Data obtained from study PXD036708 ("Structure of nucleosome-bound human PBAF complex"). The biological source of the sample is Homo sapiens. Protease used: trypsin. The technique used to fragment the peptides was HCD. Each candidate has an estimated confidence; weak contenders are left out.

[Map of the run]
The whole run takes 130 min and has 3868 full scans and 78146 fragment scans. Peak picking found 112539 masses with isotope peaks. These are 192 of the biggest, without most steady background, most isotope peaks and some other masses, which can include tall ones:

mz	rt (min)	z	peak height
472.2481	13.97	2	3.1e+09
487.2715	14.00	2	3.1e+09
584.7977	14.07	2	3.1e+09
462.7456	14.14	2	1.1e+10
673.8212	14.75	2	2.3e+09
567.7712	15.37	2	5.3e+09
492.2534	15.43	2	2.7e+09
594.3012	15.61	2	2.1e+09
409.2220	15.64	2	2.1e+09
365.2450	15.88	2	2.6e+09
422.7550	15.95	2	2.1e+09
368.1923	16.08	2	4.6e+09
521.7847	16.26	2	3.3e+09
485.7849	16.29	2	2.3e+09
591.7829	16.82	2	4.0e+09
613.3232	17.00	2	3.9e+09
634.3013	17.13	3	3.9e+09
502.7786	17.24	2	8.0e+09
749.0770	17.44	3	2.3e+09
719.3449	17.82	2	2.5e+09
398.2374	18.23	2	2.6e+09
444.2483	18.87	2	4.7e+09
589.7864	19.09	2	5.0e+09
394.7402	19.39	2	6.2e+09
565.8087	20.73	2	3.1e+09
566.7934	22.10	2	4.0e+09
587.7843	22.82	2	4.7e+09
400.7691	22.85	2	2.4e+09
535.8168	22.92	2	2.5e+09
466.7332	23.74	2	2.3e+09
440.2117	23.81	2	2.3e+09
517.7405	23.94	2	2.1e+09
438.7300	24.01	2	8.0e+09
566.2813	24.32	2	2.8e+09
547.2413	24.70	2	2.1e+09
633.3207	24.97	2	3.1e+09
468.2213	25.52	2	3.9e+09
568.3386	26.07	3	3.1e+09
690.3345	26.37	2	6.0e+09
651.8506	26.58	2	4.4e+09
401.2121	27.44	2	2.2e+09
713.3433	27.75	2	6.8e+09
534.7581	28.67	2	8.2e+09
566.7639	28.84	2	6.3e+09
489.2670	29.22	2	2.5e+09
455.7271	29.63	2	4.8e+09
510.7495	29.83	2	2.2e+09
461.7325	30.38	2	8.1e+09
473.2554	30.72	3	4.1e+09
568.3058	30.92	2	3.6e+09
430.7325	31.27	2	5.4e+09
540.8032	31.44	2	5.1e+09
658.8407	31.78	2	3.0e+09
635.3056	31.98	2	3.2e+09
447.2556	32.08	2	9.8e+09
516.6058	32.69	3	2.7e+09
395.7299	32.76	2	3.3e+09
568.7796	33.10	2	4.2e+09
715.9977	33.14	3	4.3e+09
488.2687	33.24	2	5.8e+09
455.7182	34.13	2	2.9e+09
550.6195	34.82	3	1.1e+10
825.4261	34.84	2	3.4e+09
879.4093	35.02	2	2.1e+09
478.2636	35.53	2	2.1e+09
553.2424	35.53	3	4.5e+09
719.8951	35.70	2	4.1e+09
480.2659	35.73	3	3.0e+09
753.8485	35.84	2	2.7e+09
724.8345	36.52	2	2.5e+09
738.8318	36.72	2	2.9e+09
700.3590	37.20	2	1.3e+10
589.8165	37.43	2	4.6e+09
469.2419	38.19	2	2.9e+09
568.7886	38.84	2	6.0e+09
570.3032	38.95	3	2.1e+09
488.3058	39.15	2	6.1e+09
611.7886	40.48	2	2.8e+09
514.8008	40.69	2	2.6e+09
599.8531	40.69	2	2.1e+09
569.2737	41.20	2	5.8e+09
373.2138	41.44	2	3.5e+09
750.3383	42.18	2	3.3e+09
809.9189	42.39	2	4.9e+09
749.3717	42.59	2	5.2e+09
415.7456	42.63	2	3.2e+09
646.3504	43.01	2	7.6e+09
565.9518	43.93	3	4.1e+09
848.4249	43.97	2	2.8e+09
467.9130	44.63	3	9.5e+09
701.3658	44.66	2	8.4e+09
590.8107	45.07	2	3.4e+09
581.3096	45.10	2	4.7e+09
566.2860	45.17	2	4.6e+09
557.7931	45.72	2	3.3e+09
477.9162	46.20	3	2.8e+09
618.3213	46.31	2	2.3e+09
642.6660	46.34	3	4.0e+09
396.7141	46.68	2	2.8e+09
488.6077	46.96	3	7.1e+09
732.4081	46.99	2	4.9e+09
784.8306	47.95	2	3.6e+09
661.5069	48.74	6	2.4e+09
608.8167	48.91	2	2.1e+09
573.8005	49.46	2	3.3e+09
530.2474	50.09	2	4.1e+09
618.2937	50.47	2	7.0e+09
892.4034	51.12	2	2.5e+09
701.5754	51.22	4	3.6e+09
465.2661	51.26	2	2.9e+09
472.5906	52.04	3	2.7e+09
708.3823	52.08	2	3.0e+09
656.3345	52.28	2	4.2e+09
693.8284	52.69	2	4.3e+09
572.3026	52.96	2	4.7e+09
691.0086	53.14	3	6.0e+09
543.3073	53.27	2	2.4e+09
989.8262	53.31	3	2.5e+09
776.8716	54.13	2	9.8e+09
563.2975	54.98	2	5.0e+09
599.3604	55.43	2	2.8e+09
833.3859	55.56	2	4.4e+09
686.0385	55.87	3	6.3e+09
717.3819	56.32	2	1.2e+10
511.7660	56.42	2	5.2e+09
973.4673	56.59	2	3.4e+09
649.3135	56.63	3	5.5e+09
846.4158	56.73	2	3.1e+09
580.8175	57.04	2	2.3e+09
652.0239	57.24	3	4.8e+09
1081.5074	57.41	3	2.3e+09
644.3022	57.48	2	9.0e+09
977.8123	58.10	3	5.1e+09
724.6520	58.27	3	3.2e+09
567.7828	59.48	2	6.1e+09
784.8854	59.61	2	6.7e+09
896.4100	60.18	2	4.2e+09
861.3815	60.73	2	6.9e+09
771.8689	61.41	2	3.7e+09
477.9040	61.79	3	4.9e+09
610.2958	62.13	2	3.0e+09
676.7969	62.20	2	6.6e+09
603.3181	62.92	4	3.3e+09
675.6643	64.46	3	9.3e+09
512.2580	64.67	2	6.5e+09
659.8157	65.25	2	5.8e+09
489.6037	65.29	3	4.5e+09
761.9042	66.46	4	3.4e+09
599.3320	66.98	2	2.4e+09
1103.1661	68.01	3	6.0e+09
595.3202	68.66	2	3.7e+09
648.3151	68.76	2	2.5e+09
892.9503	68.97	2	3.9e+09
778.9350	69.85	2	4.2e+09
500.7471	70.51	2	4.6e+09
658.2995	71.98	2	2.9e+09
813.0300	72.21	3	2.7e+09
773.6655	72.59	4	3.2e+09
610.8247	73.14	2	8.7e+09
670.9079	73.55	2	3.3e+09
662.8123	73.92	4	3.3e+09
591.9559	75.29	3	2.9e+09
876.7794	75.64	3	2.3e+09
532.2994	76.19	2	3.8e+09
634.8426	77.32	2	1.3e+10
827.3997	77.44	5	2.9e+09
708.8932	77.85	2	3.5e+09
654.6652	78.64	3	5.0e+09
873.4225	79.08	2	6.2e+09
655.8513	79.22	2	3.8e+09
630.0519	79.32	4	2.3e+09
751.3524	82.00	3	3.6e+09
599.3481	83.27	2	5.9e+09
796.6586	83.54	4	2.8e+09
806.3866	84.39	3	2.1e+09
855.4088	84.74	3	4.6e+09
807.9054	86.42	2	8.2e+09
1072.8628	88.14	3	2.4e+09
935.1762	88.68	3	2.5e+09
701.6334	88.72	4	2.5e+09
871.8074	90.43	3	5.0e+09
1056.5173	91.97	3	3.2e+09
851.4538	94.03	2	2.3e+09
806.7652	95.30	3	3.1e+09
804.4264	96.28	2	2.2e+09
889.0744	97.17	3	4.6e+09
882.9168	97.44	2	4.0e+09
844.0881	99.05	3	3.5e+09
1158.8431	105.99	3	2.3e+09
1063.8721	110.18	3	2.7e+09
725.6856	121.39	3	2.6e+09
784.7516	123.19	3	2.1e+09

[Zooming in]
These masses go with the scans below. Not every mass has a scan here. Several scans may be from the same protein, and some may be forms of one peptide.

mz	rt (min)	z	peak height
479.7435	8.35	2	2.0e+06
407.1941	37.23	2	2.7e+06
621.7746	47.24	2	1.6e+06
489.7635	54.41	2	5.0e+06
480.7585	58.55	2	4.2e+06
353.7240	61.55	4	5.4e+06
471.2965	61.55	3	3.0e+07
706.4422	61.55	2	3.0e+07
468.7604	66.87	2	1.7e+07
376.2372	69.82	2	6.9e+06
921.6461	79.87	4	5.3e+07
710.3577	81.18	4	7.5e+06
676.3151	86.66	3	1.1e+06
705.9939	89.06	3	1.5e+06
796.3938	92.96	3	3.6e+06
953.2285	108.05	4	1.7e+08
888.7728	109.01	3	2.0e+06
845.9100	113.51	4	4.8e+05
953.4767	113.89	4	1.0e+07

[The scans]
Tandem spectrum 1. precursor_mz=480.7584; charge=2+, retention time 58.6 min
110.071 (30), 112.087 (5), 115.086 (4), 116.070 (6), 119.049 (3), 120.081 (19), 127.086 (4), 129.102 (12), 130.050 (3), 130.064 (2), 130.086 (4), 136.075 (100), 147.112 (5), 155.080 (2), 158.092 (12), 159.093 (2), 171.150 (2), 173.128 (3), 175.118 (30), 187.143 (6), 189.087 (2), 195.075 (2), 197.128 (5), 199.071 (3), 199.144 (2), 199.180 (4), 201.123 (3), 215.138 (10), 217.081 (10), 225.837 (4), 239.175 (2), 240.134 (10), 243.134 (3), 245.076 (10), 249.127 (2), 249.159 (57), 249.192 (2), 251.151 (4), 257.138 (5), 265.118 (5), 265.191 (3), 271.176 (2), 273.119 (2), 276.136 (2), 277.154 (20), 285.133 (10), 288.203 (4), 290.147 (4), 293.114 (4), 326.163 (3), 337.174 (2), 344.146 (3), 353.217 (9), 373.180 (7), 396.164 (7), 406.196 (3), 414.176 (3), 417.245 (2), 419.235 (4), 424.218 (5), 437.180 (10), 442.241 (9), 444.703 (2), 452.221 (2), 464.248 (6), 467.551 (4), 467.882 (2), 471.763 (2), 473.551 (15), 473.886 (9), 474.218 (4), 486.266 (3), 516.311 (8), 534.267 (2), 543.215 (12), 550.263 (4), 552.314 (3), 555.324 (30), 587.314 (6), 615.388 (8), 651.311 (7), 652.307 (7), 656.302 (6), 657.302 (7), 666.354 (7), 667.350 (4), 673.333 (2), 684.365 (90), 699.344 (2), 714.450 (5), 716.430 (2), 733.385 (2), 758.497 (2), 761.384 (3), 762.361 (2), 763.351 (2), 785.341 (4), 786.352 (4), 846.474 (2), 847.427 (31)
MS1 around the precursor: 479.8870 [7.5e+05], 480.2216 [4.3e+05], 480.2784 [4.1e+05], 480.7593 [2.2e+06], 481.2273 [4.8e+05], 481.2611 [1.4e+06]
Ions assigned: immonium R-NH3 112.09, immonium Y 136.08, y1-NH3+ 158.09, y1+ 175.12, internal-EL-CO 215.14, internal-EL 243.13, a2+ 249.16, internal-YE-CO 265.12, y2-NH3+ 271.18, b2+ 277.15, y2+ 288.20, internal-YE 293.11, b3+ 406.20, y7++ 424.22, y4+ 442.24, y5+ 555.32, y6-H2O+ 666.35, y6+ 684.37, y7+ 847.43
ID: LYELD[Dehydrated]GLR
ID confidence: fairly confident
Source protein: Ubiquitin carboxyl-terminal hydrolase isozyme L5 (UCHL5, Q9Y5K5)

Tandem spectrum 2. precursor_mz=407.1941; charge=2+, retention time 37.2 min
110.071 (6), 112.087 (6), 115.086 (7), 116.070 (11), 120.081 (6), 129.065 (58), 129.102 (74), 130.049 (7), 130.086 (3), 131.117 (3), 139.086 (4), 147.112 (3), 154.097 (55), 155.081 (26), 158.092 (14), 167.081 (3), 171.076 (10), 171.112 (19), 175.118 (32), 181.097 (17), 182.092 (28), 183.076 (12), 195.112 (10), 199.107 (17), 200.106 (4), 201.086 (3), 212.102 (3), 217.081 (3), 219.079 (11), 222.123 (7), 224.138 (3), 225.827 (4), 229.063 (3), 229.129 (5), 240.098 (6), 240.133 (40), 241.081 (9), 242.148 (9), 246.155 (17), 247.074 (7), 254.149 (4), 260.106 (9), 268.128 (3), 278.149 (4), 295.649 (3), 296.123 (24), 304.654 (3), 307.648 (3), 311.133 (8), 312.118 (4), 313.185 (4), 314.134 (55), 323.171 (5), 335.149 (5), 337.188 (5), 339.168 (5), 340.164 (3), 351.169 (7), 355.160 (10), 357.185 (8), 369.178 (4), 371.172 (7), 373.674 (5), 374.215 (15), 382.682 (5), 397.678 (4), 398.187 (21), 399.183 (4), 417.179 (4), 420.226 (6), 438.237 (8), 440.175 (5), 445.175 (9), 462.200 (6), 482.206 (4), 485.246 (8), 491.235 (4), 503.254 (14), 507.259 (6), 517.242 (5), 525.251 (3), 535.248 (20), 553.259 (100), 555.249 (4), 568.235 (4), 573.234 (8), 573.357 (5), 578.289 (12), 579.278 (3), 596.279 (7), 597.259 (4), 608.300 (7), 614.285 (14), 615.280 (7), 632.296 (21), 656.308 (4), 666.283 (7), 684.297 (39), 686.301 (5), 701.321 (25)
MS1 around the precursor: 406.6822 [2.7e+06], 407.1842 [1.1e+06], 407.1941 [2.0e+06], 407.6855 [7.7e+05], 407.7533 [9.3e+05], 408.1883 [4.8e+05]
Ions assigned: immonium R-NH3 112.09, a2+ 155.08, y1-NH3+ 158.09, y1+ 175.12, b2+ 183.08, y2-NH3+ 229.13, y2+ 246.16, y5-NH3++ 307.65, b3+ 311.13, y3-NH3+ 357.19, y3+ 374.22, prec-H2O++ 398.19, b4+ 440.18, y4-H2O+ 485.25, y4+ 503.25, b5+ 568.24, y5-NH3+ 614.29
ID: [Gln->pyro-Glu]-QAQEQAR
ID confidence: confident
Source protein: Uncharacterized protein KIAA2012 (KIAA2012, Q0VF49)

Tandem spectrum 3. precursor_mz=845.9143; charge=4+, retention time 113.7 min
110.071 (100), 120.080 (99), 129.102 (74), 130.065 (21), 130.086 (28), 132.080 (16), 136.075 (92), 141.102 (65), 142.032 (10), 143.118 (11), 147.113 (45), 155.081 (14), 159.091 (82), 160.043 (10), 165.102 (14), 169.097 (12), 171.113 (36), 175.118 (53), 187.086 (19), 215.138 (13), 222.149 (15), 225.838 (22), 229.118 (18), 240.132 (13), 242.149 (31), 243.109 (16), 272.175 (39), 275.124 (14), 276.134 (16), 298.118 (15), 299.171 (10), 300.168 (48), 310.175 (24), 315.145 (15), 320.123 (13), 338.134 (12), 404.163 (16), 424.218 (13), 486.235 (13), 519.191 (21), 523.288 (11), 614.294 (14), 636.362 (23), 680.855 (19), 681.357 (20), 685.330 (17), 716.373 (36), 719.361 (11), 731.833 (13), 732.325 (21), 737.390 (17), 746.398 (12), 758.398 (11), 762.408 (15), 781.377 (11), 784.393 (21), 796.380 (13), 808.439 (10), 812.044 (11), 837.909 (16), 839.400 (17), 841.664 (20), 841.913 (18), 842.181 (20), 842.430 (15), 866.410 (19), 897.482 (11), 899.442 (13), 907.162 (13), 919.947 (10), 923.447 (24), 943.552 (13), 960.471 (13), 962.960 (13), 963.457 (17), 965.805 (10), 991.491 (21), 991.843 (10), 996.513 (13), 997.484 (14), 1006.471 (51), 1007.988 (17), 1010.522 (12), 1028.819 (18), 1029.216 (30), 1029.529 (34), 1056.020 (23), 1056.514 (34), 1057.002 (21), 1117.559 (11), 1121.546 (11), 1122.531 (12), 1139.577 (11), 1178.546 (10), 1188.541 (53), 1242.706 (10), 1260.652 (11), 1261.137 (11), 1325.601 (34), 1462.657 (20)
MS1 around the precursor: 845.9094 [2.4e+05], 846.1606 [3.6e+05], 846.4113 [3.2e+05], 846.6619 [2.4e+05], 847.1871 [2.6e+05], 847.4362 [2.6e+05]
Ions assigned: immonium H 110.07, immonium F 120.08, immonium Y 136.08, a2+ 143.12, immonium W 159.09, b2+ 171.11, y1+ 175.12, internal-LQ 242.15, internal-QN 243.11, internal-HH 275.12, internal-QAV 299.17, internal-WQ 315.15, internal-SSY-H2O 320.12, internal-SSY 338.13, b4+ 486.24, b5+ 614.29, b6+ 685.33, y13++ 731.83, y7+ 737.39, y14++ 781.38, b7+ 784.39, y8+ 808.44, y15++ 837.91, prec-NH3++++ 841.66, prec-NH3++++ M+1 841.91, y23+++ 866.41, b8+ 897.48, y24+++ 899.44, y17++ 962.96, y17++ M+1 963.46, y26+++ 965.81, y18-H2O++ 997.48, y18++ 1006.47, y19++ 1056.02, y19++ M+1 1056.51, y20++ 1121.55, b10+ 1139.58, y21++ 1178.55, y11+ 1188.54, y12+ 1325.60, y13+ 1462.66
ID: LGEWQAVLQNMVSSYLVHHGYC[Carbamidomethyl]ATATAFAR
ID confidence: fairly confident
Source protein: Ran-binding protein 10 (RANBP10, Q6VN20)

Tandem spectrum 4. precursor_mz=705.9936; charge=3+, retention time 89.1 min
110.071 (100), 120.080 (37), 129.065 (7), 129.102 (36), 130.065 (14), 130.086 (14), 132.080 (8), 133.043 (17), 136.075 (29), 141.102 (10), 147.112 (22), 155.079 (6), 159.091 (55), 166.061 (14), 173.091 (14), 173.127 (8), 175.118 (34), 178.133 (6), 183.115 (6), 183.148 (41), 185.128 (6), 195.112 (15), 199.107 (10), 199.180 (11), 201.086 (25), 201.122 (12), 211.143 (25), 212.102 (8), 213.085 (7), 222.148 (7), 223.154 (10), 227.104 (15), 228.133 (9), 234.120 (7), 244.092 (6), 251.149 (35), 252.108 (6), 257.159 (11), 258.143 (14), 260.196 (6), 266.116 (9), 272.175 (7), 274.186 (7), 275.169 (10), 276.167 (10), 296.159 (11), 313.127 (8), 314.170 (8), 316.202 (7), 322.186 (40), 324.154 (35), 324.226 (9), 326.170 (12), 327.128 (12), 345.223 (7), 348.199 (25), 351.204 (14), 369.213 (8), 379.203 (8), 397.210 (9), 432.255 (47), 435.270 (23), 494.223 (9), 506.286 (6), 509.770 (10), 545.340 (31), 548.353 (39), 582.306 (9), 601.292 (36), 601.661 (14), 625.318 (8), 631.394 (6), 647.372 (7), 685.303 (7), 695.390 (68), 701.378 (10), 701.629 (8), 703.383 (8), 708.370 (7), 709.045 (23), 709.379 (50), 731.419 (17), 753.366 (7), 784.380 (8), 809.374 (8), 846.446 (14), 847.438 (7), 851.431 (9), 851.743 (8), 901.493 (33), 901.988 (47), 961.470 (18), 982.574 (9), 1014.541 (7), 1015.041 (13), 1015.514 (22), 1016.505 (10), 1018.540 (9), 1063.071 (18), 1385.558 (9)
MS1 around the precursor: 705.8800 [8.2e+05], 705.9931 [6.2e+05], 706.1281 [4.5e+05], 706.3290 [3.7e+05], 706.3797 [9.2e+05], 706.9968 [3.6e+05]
Ions assigned: immonium C(cam) 133.04, immonium W 159.09, y1+ 175.12, y2-NH3+ 257.16, b3-H2O+ 266.12, y2+ 274.19, y3+ 345.22, a4+ 369.21, b4+ 397.21, y4+ 432.26, b5-H2O+ 494.22, y5+ 545.34, b6+ 625.32, y6+ 731.42, b8+ 753.37, y7+ 846.45, y8+ 961.47, b13+ 1385.56
ID: EGPIDLGAC[Carbamidomethyl]NQDDWISAVR
ID confidence: confident
Source protein: Ubiquitin carboxyl-terminal hydrolase isozyme L5 (UCHL5, Q9Y5K5)

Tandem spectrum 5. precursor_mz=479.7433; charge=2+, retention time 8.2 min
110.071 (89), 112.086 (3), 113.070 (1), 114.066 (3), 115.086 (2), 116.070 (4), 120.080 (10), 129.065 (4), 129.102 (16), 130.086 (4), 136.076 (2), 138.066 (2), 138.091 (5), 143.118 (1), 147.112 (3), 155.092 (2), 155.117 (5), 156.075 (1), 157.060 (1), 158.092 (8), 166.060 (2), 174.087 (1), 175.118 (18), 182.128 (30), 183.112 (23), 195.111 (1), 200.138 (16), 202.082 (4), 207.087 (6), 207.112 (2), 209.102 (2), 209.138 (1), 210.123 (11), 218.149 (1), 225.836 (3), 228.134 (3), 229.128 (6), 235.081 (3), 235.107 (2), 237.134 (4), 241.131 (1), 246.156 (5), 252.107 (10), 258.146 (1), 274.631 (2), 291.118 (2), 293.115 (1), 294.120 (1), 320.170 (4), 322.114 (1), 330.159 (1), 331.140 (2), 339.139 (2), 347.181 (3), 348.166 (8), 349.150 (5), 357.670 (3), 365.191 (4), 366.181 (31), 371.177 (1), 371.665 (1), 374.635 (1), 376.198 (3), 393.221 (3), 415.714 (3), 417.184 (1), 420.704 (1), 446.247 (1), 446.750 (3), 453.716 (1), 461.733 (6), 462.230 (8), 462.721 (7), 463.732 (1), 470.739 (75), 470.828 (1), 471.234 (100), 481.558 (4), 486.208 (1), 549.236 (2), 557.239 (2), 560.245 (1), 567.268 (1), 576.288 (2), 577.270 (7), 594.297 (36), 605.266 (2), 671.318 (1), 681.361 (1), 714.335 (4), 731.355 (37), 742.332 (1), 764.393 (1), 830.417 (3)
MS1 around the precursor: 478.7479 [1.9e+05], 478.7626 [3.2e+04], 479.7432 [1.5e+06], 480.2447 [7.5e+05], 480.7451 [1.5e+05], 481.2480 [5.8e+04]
Ions assigned: immonium H 110.07, immonium R-NH3 112.09, immonium F 120.08, y1-NH3+ 158.09, internal-NS-CO 174.09, y1+ 175.12, a2+ 200.14, internal-NS 202.08, internal-SF-CO 207.11, internal-VH-CO 209.14, b2-H2O+ 210.12, b2+ 228.13, y2-NH3+ 229.13, internal-SF 235.11, internal-VH 237.13, y2+ 246.16, internal-HN 252.11, b5-H2O++ 274.63, internal-NSF-H2O 331.14, internal-HNS 339.14, b3-H2O+ 347.18, b3-NH3+ 348.17, internal-NSF 349.15, y6-NH3++ 357.67, b3+ 365.19, y6++ 366.18, y3-NH3+ 376.20, y3+ 393.22, y7++ 415.71, prec-H2O++ 470.74, prec-NH3++ 471.23, internal-HNSF 486.21, b5-NH3+ 549.24, y5-H2O+ 576.29, y5-NH3+ 577.27, y5+ 594.30, y6-NH3+ 714.34, y6+ 731.36, y7+ 830.42
ID: QVHNSFAR
ID confidence: confident
Source protein: Ubiquitin carboxyl-terminal hydrolase isozyme L5 (UCHL5, Q9Y5K5)

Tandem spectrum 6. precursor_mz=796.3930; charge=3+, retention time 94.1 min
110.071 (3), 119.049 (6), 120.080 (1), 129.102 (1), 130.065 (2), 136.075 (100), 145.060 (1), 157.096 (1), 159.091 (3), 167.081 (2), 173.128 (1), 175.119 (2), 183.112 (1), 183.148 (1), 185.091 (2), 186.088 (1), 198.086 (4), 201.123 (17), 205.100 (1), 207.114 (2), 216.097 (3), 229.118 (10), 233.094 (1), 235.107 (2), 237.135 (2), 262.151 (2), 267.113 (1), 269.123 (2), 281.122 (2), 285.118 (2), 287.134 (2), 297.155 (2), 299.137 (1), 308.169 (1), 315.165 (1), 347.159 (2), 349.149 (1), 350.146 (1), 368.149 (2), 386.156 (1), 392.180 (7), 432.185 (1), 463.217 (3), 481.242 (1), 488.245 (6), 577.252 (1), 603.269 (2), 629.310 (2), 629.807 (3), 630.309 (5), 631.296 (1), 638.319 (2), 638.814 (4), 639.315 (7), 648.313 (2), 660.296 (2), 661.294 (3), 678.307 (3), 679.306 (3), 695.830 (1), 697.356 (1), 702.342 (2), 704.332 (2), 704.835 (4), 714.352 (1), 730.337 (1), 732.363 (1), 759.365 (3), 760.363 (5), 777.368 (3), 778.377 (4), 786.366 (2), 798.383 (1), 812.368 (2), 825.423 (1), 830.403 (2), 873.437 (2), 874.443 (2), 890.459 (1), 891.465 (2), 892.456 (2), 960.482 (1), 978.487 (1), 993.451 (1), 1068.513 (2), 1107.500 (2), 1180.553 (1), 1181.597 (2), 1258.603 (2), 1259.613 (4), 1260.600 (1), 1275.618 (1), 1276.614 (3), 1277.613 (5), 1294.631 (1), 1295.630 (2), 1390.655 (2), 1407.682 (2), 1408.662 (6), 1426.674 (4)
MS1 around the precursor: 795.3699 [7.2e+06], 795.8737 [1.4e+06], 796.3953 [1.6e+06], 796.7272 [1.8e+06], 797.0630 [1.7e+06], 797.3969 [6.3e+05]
Ions assigned: no ion series assigned
ID: unidentified

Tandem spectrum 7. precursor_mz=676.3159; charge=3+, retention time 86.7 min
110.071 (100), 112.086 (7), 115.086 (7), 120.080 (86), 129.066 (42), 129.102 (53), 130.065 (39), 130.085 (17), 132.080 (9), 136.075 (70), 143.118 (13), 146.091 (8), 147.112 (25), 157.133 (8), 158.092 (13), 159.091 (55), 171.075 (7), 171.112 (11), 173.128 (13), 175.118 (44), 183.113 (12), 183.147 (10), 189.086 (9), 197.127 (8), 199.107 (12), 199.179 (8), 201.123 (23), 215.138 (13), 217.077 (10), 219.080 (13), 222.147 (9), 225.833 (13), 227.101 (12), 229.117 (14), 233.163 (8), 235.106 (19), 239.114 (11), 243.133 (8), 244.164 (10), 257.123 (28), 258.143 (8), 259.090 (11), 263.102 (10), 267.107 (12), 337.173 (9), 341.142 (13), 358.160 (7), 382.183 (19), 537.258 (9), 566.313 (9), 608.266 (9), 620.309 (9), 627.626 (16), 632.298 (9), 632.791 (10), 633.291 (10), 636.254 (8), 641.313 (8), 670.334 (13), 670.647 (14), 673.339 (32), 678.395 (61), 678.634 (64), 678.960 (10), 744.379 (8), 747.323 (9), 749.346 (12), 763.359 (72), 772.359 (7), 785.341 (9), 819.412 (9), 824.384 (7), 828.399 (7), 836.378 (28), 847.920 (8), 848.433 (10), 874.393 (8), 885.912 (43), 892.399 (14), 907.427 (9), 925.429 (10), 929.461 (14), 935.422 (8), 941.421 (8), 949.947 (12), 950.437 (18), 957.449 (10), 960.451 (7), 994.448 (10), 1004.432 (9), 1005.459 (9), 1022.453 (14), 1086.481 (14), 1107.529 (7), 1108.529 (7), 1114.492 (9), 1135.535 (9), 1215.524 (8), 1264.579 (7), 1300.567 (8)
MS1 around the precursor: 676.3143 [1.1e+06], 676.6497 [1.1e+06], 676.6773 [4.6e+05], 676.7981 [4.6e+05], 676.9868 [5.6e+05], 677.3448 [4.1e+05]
Ions assigned: immonium F 120.08, b2+ 129.07, y1-H2O+ 129.10, y1-NH3+ 130.09, y1+ 147.11, immonium W 159.09, b3-H2O+ 239.11, b3+ 257.12, y2-H2O+ 258.14, internal-PEN 341.14, y6++ 382.18, a6+ 608.27, b6+ 636.25, prec-NH3+++ 670.65, b7+ 749.35, y6+ 763.36, y13++ 836.38, y7-H2O+ 874.39, y14++ 885.91, y7+ 892.40, a8+ 907.43, b8+ 935.42, y15-NH3++ 941.42, y15++ 949.95, b9-H2O+ 1004.43, b9+ 1022.45, b10+ 1135.54, b11+ 1264.58
ID: GAQVEEIWSLEPENFEK with a sodium ion in place of a proton (+21.982 Da) (unlocalised)
ID confidence: fairly confident
Source protein: Ubiquitin carboxyl-terminal hydrolase isozyme L5 (UCHL5, Q9Y5K5)

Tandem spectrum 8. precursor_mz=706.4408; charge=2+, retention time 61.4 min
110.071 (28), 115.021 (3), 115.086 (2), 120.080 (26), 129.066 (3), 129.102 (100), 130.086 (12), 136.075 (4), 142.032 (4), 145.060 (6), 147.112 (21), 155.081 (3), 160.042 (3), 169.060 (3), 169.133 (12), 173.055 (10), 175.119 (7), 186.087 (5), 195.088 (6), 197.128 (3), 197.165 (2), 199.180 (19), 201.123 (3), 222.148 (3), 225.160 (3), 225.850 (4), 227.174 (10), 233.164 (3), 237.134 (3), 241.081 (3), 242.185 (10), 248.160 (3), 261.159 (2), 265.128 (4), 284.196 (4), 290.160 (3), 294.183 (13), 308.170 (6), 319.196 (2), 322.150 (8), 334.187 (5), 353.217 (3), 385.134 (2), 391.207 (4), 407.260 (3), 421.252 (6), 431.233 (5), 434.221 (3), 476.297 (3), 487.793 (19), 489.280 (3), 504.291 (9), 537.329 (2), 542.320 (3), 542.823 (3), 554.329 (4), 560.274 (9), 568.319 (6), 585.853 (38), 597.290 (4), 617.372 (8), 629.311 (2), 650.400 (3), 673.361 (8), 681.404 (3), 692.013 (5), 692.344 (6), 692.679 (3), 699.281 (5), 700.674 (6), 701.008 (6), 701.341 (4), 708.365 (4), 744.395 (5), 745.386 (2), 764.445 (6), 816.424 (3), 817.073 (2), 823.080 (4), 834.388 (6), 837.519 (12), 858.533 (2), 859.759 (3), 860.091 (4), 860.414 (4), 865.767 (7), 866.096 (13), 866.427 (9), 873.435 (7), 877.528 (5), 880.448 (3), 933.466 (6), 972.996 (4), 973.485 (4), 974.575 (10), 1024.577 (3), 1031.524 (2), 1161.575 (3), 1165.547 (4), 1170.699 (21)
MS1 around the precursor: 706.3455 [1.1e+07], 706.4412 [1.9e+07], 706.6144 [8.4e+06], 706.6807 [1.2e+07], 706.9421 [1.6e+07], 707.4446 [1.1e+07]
Ions assigned: immonium H 110.07, immonium F 120.08, y1-H2O+ 129.10, y1-NH3+ 130.09, y1+ 147.11, b2-NH3+ 225.16, b2+ 242.19, internal-GLI 284.20, y2+ 294.18, internal-HGL 308.17, internal-PVH 334.19, internal-PVHG 391.21, y3+ 407.26, internal-HGLI 421.25, y8++ 487.79, internal-PVHGL 504.29, y9++ 537.33, y4+ 554.33, y10++ 585.85, internal-PVHGLI 617.37, y7+ 837.52, y8+ 974.58, y10+ 1170.70
ID: LKPVHGLIFLFK
ID confidence: confident
Source protein: Ubiquitin carboxyl-terminal hydrolase isozyme L5 (UCHL5, Q9Y5K5)

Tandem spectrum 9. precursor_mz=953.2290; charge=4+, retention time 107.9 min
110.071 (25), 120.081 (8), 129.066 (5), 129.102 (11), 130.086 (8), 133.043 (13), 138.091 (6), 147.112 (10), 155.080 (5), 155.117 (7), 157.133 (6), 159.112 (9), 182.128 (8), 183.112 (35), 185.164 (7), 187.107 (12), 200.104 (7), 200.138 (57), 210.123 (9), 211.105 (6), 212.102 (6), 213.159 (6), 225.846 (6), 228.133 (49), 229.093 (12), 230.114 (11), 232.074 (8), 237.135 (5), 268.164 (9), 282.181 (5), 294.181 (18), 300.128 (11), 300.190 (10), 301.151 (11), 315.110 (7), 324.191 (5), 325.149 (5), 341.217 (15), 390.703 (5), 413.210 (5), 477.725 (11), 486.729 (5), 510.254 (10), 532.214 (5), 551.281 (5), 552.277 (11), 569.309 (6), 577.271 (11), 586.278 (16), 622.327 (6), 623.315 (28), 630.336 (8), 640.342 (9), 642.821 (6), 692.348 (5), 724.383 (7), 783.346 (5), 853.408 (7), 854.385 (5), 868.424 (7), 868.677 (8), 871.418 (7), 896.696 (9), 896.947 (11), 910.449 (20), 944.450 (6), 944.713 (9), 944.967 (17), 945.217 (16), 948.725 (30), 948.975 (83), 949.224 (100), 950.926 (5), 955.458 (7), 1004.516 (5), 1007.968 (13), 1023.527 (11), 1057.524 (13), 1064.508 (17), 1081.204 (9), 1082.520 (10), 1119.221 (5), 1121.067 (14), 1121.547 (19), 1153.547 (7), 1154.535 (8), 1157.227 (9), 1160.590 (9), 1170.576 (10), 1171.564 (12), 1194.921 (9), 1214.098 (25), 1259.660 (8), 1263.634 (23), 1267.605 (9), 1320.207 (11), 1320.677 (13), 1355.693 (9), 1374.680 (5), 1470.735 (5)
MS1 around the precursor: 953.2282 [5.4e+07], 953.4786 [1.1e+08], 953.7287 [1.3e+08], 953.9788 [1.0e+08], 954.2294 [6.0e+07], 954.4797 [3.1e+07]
Ions assigned: immonium H 110.07, immonium F 120.08, y1-H2O+ 129.10, y1-NH3+ 130.09, immonium C(cam) 133.04, y1+ 147.11, internal-VS-CO 159.11, internal-VI-CO 185.16, internal-VS 187.11, internal-QA 200.10, a2+ 200.14, b2-H2O+ 210.12, b2-NH3+ 211.11, internal-TQ-H2O 212.10, internal-VI 213.16, b2+ 228.13, internal-NN 229.09, internal-TQ 230.11, internal-AC[Carbamidomethyl] 232.07, internal-VH 237.14, internal-IVS-H2O 282.18, y2+ 294.18, internal-NNA 300.13, internal-IVS 300.19, internal-ATQ 301.15, b3-NH3+ 324.19, b3+ 341.22, internal-INNA 413.21, y4+ 510.25, b5-NH3+ 552.28, b5+ 569.31, b6-H2O+ 622.33, b6-NH3+ 623.32, y11++ 630.34, b6+ 640.34, y6+ 724.38, b7-NH3+ 783.35, b8-H2O+ 853.41, b8-NH3+ 854.39, b8+ 871.42, y8+ 910.45, prec-H2O++++ 948.73, prec-NH3++++ 948.98, prec-NH3++++ M+1 949.22, y17++ 1007.97, y9+ 1023.53, y28+++ 1057.52, y18++ 1064.51, y29+++ 1081.20, y30+++ 1119.22, b11-H2O+ 1153.55, b11-NH3+ 1154.54, y31+++ 1157.23, y10+ 1160.59, y20++ 1170.58, b11+ 1171.56, y32+++ 1194.92, y21++ 1214.10, y11+ 1259.66, y22++ 1263.63, b12-NH3+ 1267.61, y24++ 1355.69, y12+ 1374.68, b14+ 1470.74
ID: QVINNAC[Carbamidomethyl]ATQAIVSVLLNC[Carbamidomethyl]THQDVHLGETLSEFK
ID confidence: confident
Source protein: Ubiquitin carboxyl-terminal hydrolase isozyme L5 (UCHL5, Q9Y5K5)

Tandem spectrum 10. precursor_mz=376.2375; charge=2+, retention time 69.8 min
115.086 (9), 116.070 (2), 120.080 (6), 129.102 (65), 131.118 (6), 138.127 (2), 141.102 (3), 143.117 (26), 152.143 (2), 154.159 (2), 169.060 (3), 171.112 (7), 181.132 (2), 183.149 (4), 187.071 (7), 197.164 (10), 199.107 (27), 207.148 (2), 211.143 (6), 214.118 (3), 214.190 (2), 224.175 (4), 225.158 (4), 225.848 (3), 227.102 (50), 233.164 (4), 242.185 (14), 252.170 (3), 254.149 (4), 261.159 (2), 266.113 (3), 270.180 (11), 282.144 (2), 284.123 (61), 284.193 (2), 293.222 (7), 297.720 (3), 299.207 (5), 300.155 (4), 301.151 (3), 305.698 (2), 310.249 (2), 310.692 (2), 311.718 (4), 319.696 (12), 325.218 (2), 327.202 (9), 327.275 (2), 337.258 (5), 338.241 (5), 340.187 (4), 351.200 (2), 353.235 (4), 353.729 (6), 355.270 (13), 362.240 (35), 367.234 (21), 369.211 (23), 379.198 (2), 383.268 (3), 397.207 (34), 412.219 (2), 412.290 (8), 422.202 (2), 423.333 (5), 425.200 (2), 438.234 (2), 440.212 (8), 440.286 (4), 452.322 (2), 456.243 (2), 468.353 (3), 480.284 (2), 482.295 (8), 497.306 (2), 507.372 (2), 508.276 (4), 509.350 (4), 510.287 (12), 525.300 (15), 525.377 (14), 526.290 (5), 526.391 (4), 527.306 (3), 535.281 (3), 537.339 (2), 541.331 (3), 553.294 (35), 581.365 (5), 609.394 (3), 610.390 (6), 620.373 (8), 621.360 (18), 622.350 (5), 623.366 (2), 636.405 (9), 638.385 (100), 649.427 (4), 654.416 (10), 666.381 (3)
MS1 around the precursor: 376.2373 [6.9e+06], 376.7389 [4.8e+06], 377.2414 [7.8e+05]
Ions assigned: y1-H2O+ 129.10, a2+ 183.15, b2+ 211.14, a3+ 284.19, y6-H2O++ 310.69, y6++ 319.70, prec-H2O++ 367.23, y4+ 440.29, y5+ 541.33, y6-H2O+ 620.37, y6-NH3+ 621.36, y6+ 638.39
ID: IPTPVPK
ID confidence: leaning
Source protein: Sine oculis-binding protein homolog (SOBP, A7XYQ1), if the peptide is right

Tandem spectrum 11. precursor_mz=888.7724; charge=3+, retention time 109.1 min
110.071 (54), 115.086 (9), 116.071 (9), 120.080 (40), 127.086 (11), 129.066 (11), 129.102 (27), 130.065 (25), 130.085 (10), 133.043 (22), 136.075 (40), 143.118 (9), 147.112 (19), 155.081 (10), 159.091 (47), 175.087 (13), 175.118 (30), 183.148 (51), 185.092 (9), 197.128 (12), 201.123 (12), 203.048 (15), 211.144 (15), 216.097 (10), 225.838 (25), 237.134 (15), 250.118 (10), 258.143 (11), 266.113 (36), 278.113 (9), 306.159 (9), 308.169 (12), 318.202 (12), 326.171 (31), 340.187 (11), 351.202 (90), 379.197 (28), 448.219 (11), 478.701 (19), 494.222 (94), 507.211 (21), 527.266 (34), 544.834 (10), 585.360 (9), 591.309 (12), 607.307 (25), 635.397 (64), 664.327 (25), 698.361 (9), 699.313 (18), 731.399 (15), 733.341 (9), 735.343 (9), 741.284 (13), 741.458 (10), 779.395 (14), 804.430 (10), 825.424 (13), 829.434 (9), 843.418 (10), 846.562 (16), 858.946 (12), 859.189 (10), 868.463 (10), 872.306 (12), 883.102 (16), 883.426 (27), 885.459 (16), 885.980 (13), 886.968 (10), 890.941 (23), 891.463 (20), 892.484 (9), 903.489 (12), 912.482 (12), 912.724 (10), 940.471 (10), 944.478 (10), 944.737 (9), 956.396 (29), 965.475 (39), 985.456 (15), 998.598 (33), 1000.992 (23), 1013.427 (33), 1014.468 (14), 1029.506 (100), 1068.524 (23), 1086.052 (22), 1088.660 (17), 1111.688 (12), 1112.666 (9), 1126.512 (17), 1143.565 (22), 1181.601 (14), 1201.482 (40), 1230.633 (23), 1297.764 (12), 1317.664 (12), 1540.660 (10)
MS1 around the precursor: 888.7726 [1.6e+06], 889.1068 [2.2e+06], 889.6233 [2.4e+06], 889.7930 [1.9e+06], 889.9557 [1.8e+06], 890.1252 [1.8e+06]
Ions assigned: y1-H2O+ 129.10, y1-NH3+ 130.09, immonium C(cam) 133.04, y1+ 147.11, immonium W 159.09, y2-H2O+ 258.14, b3+ 266.11, internal-PID 326.17, a4+ 351.20, b4+ 379.20, b5+ 494.22, y5+ 585.36, b6+ 607.31, b7+ 664.33, y6+ 741.46, prec-NH3+++ 883.10, y15++ 885.46, y16++ 965.48, y9+ 998.60, y17++ 1000.99, y18++ 1029.51, y19++ 1086.05, y10+ 1111.69, y20++ 1143.57, y11+ 1297.76
ID: [Glu->pyro-Glu]-EGPIDLGAC[Carbamidomethyl]NQDDWISAVRPVIEK
ID confidence: leaning
Source protein: Ubiquitin carboxyl-terminal hydrolase isozyme L5 (UCHL5, Q9Y5K5), if the peptide is right

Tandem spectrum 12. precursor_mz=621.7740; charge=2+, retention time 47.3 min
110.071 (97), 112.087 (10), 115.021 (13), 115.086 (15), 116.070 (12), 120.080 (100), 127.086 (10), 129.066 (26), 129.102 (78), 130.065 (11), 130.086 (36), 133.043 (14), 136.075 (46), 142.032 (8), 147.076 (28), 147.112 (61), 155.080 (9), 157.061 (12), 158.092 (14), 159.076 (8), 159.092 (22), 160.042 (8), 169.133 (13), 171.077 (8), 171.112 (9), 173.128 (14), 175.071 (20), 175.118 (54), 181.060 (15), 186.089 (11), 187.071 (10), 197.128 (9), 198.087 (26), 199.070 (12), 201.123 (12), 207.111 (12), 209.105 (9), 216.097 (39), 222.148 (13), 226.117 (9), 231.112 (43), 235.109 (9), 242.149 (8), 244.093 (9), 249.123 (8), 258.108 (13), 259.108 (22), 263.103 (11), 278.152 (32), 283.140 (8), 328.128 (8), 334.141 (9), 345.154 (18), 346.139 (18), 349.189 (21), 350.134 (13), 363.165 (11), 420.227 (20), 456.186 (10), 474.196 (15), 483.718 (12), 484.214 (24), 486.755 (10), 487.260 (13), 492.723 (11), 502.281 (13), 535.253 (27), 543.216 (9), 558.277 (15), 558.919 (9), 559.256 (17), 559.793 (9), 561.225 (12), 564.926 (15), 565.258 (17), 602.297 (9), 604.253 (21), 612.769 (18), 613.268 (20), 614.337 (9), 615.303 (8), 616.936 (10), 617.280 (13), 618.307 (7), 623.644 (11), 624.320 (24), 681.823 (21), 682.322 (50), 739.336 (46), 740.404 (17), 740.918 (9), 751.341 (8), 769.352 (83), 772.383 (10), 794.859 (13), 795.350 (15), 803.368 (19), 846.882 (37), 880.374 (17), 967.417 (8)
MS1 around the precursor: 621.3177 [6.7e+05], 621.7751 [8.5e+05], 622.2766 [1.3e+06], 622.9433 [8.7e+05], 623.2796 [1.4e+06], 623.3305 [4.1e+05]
Ions assigned: immonium F 120.08, y1-H2O+ 129.10, y1-NH3+ 130.09, y1+ 147.11, a2+ 231.11, internal-DAA 258.11, b2+ 259.11, y2+ 278.15, b3-H2O+ 328.13, internal-FDA 334.14, internal-FSQ-H2O 345.15, b3+ 346.14, y3+ 349.19, internal-SFD 350.13, internal-FSQ 363.17, y4+ 420.23, b4-H2O+ 456.19, b4+ 474.20, y9-H2O++ 483.72, y9-NH3++ 484.21, y9++ 492.72, y5+ 535.25, b5-H2O+ 543.22, b5+ 561.23, prec-H2O++ 612.77, prec-H2O++ M+1 613.27, y6+ 682.32, y7-H2O+ 751.34, y7+ 769.35, y9-NH3+ 967.42
ID: [Glu->pyro-Glu]-EFSQSFDAAMK
ID confidence: leaning
Source protein: Ubiquitin carboxyl-terminal hydrolase isozyme L5 (UCHL5, Q9Y5K5), if the peptide is right

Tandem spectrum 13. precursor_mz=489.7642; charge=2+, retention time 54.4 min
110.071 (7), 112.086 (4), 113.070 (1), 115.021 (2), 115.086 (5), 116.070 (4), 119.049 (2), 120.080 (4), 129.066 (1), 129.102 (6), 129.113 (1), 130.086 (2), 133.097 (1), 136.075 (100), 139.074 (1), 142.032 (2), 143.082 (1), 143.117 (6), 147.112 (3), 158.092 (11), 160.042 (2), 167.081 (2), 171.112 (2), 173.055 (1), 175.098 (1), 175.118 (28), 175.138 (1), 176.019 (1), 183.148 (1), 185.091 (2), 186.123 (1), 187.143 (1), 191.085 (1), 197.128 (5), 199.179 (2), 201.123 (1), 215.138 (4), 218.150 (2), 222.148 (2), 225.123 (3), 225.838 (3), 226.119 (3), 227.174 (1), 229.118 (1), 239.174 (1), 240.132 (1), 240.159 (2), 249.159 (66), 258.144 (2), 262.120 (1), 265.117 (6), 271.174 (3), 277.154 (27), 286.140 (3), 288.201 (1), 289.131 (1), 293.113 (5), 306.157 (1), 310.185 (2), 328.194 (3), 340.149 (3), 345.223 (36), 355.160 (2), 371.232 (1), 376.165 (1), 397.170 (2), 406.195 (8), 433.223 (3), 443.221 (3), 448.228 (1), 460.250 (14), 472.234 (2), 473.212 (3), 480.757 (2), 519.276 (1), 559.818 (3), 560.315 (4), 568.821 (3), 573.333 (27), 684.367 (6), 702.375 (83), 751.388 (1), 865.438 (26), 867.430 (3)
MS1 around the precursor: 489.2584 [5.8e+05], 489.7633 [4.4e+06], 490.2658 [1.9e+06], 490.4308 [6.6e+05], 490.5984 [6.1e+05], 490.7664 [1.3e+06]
Compared with scan 1, the neutral mass is about 18.01 Da heavier. The peaks in common include scan 1's b2+, b3+, y1+ and y2+. Shifted by that mass, divided by the ion's charge: scan 1's y4+ to 460.25, y5+ to 573.33, y6+ to 702.38, y7+ to 865.44, y7++ to 433.22.
Ions assigned: immonium R-NH3 112.09, immonium R 129.11, immonium Y 136.08, internal-GL-CO 143.12, y1-NH3+ 158.09, internal-GL 171.11, internal-DG 173.06, y1+ 175.12, internal-LD-CO 201.12, internal-LD 229.12, a2+ 249.16, internal-YE-CO 265.12, y2-NH3+ 271.17, b2+ 277.15, internal-LDG 286.14, y2+ 288.20, internal-YE 293.11, y3-NH3+ 328.19, y3+ 345.22, b3+ 406.20, y7++ 433.22, y4-NH3+ 443.22, y4+ 460.25, prec-H2O++ 480.76, b4+ 519.28, y5+ 573.33, y6-H2O+ 684.37, y6+ 702.38, y7+ 865.44
ID: LYELDGLR
ID confidence: confident
Source protein: Ubiquitin carboxyl-terminal hydrolase isozyme L5 (UCHL5, Q9Y5K5)

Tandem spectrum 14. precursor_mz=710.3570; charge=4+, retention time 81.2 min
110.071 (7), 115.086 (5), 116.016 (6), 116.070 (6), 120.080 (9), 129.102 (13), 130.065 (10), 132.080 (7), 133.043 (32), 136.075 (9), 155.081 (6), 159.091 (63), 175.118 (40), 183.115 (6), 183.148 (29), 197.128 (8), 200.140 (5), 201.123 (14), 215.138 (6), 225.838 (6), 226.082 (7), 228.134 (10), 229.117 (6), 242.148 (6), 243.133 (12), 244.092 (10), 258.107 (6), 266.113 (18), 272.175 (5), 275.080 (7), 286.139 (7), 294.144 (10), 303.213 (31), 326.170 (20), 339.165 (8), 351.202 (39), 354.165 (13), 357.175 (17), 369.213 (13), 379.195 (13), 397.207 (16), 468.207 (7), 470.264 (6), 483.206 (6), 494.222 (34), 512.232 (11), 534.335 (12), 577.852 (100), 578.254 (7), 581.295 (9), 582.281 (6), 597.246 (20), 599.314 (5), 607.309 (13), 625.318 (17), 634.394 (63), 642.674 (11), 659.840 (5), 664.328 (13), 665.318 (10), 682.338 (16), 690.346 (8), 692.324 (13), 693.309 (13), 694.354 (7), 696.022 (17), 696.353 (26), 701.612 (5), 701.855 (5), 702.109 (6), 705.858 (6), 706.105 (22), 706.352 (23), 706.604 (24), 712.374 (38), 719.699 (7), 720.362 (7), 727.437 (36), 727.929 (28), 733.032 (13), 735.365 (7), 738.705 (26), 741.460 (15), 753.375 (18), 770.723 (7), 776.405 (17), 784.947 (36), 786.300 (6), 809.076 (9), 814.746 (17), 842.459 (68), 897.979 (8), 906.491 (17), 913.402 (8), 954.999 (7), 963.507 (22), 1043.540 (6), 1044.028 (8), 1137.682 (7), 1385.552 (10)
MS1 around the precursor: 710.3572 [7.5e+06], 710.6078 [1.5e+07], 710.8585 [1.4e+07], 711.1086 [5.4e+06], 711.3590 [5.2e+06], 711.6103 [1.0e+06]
Against scan 4, this peptide measures about 722.44 Da heavier. Recurring here: that scan's b4+, b6+, b8+, b13+ and y1+.
Ions assigned: immonium C(cam) 133.04, internal-GP 155.08, immonium W 159.09, y1+ 175.12, internal-PV 197.13, internal-IS 201.12, internal-IE-CO 215.14, internal-ID 229.12, internal-LGA 242.15, internal-IE 243.13, internal-QD 244.09, b3-H2O+ 266.11, internal-C[Carbamidomethyl]N 275.08, internal-DLG 286.14, y2+ 303.21, internal-PID 326.17, internal-DLGA 357.18, a4+ 369.21, b4-H2O+ 379.20, b4+ 397.21, b5-H2O+ 494.22, b5+ 512.23, y9++ 534.34, y10++ 577.85, b6-H2O+ 607.31, b6+ 625.32, y11++ 634.39, y16+++ 642.67, b7-H2O+ 664.33, b7+ 682.34, y17+++ 696.02, y17+++ M+1 696.35, prec-H2O++++ 705.86, prec-NH3++++ 706.11, prec-NH3++++ M+1 706.35, prec-NH3++++ M+2 706.60, y18+++ 719.70, y12++ 727.44, b8-H2O+ 735.37, y19+++ 738.71, y6+ 741.46, b8+ 753.38, y20+++ 776.41, y13++ 784.95, y21+++ 814.75, y14++ 842.46, y15-NH3++ 897.98, y15++ 906.49, b9+ 913.40, y16-NH3++ 955.00, y16++ 963.51, y10-NH3+ 1137.68, b13+ 1385.55
ID: EGPIDLGAC[Carbamidomethyl]NQDDWISAVRPVIEKR
ID confidence: confident
Source protein: Ubiquitin carboxyl-terminal hydrolase isozyme L5 (UCHL5, Q9Y5K5)

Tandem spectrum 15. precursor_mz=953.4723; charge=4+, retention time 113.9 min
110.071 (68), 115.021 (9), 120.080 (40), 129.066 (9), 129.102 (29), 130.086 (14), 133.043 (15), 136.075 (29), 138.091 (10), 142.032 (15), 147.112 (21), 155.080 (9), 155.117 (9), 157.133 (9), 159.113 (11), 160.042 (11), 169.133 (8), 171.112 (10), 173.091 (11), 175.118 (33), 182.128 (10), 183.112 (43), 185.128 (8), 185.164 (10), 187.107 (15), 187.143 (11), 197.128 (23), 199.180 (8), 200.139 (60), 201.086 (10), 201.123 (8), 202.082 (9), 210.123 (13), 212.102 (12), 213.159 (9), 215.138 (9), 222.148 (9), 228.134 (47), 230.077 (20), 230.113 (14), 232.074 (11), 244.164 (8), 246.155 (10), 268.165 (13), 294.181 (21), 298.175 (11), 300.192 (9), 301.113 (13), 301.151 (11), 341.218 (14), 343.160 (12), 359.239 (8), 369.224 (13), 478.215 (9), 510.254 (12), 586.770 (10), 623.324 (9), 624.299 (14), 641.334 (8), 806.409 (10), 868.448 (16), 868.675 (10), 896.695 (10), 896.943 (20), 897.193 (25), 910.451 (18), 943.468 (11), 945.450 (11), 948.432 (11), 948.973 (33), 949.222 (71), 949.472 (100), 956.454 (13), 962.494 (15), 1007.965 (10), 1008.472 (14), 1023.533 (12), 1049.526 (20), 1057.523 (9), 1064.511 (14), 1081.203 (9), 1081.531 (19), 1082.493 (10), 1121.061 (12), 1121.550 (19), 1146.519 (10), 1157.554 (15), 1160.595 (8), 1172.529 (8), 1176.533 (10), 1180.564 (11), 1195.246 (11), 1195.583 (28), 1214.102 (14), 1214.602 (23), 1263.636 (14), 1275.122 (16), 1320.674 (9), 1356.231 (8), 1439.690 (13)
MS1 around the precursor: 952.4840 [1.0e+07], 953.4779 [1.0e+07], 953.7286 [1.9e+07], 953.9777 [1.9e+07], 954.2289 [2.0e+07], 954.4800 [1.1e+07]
Relative to scan 9, this peptide measures about 0.97 Da heavier. The peaks in common include that scan's y9+, y10+, y17++, y18++, y21++, y22++, y28+++ and y29+++. Shifted by that mass, divided by the ion's charge: scan 9's b11+ to 1172.53, y31+++ to 1157.55, y32+++ to 1195.25.
Ions assigned: immonium H 110.07, immonium F 120.08, y1-H2O+ 129.10, y1-NH3+ 130.09, immonium C(cam) 133.04, y1+ 147.11, a2+ 200.14, b2-H2O+ 210.12, b2+ 228.13, y2+ 294.18, internal-IVS 300.19, internal-N[Deamidated]NA 301.11, internal-ATQ 301.15, b3+ 341.22, internal-IN[Deamidated]N 343.16, y4+ 510.25, b6-NH3+ 624.30, y32++++ 896.70, y32++++ M+1 896.94, y32++++ M+2 897.19, y8+ 910.45, prec-H2O++++ 948.97, prec-NH3++++ 949.22, prec-NH3++++ M+1 949.47, y17++ 1007.97, y17++ M+1 1008.47, y9+ 1023.53, y28+++ 1057.52, y18++ 1064.51, y29+++ 1081.20, y29+++ M+1 1081.53, y19++ 1121.06, y31+++ 1157.55, y10+ 1160.60, b11+ 1172.53, y32+++ 1195.25, y32+++ M+1 1195.58, y21++ 1214.10, y21++ M+1 1214.60, y22++ 1263.64
ID: QVIN[Deamidated]NAC[Carbamidomethyl]ATQAIVSVLLNC[Carbamidomethyl]THQDVHLGETLSEFK
ID confidence: tentative
Other contenders: QVINN[Deamidated]AC[Carbamidomethyl]ATQAIVSVLLNC[Carbamidomethyl]THQDVHLGETLSEFK (doubtful)
Positional isomers that this scan does not fully resolve.
Source protein: Ubiquitin carboxyl-terminal hydrolase isozyme L5 (UCHL5, Q9Y5K5)

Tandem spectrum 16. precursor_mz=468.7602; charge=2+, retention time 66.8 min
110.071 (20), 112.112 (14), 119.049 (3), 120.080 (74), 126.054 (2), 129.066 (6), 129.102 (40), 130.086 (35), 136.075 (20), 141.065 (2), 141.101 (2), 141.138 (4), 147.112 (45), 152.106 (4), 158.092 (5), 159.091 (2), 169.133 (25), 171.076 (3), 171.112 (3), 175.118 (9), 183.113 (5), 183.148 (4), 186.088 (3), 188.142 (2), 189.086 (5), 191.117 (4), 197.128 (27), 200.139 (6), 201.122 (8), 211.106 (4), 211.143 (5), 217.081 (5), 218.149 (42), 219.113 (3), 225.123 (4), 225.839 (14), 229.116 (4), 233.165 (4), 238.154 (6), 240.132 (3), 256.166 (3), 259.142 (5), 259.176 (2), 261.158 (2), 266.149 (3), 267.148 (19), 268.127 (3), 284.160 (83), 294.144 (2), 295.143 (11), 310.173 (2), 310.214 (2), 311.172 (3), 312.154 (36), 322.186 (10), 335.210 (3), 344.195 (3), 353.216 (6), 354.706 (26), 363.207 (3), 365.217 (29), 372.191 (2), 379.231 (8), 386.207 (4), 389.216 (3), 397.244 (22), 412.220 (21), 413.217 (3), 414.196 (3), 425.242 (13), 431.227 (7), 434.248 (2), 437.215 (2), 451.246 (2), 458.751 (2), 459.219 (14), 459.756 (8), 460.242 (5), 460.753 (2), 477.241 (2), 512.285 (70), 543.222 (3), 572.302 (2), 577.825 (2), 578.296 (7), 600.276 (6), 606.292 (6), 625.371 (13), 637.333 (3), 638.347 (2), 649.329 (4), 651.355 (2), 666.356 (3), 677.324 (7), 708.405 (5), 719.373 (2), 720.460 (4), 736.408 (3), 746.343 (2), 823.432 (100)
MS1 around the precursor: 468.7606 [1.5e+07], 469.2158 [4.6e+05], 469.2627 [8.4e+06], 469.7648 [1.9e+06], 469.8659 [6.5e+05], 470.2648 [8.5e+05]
Ions assigned: immonium F 120.08, y1-H2O+ 129.10, y1-NH3+ 130.09, y1+ 147.11, internal-T[Dehydrated]I-CO 169.13, internal-FA-CO 191.12, internal-T[Dehydrated]I 197.13, y2-H2O+ 200.14, a2+ 201.12, b2-H2O+ 211.11, y2+ 218.15, internal-FA 219.11, b2+ 229.12, internal-IF-CO 233.17, internal-IF 261.16, internal-FF-CO 267.15, a3+ 284.16, b3-H2O+ 294.14, internal-FF 295.14, b3+ 312.15, internal-T[Dehydrated]IF 344.20, y6++ 354.71, y3+ 365.22, a4+ 397.24, y7++ 412.22, b4+ 425.24, internal-DT[Dehydrated]IF 459.22, prec-H2O++ 459.76, y4+ 512.29, b5+ 572.30, y5+ 625.37, y6+ 708.41, b6+ 719.37, y7+ 823.43
ID: LDT[Dehydrated]IFFAK
ID confidence: leaning
Other contenders: LD[Dehydrated]TIFFAK (doubtful)
Positional isomers that this scan does not fully resolve.
Source protein: Ubiquitin carboxyl-terminal hydrolase isozyme L5 (UCHL5, Q9Y5K5)

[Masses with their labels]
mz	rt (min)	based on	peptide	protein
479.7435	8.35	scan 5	QVHNSFAR	UCHL5
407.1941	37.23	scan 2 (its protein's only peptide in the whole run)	[Gln->pyro-Glu]-QAQEQAR	KIAA2012 (rests on one peptide)
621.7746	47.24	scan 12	[Glu->pyro-Glu]-EFSQSFDAAMK (uncertain)	UCHL5, if the peptide is right
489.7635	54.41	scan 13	LYELDGLR	UCHL5
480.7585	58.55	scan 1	LYELD[Dehydrated]GLR	UCHL5
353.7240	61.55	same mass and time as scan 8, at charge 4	LKPVHGLIFLFK	UCHL5
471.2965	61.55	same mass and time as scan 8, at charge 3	LKPVHGLIFLFK	UCHL5
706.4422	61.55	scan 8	LKPVHGLIFLFK	UCHL5
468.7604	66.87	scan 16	LDT[Dehydrated]IFFAK (site uncertain)	UCHL5
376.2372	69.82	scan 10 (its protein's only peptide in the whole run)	IPTPVPK (uncertain)	SOBP, if the peptide is right (rests on one peptide)
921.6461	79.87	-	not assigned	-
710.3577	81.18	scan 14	EGPIDLGAC[Carbamidomethyl]NQDDWISAVRPVIEKR	UCHL5
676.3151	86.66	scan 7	GAQVEEIWSLEPENFEK plus a sodium ion in place of a proton (+21.982 Da), site not determined	UCHL5
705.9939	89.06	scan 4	EGPIDLGAC[Carbamidomethyl]NQDDWISAVR	UCHL5
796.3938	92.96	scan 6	not assigned	-
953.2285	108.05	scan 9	QVINNAC[Carbamidomethyl]ATQAIVSVLLNC[Carbamidomethyl]THQDVHLGETLSEFK	UCHL5
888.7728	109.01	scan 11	[Glu->pyro-Glu]-EGPIDLGAC[Carbamidomethyl]NQDDWISAVRPVIEK (uncertain)	UCHL5, if the peptide is right
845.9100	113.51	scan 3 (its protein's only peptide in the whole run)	LGEWQAVLQNMVSSYLVHHGYC[Carbamidomethyl]ATATAFAR	RANBP10 (rests on one peptide)
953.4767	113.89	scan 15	QVIN[Deamidated]NAC[Carbamidomethyl]ATQAIVSVLLNC[Carbamidomethyl]THQDVHLGETLSEFK (site uncertain)	UCHL5

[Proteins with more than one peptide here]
- Scans 1, 4, 5, 7, 8, 9, 13, 14, 15 and 16: 8 peptides of Ubiquitin carboxyl-terminal hydrolase isozyme L5 (UCHL5, Q9Y5K5). These scans cover residues 29-57, 74-115, 138-145 and 175-207 of its 329 residues. Scans 11 and 12 may belong here too.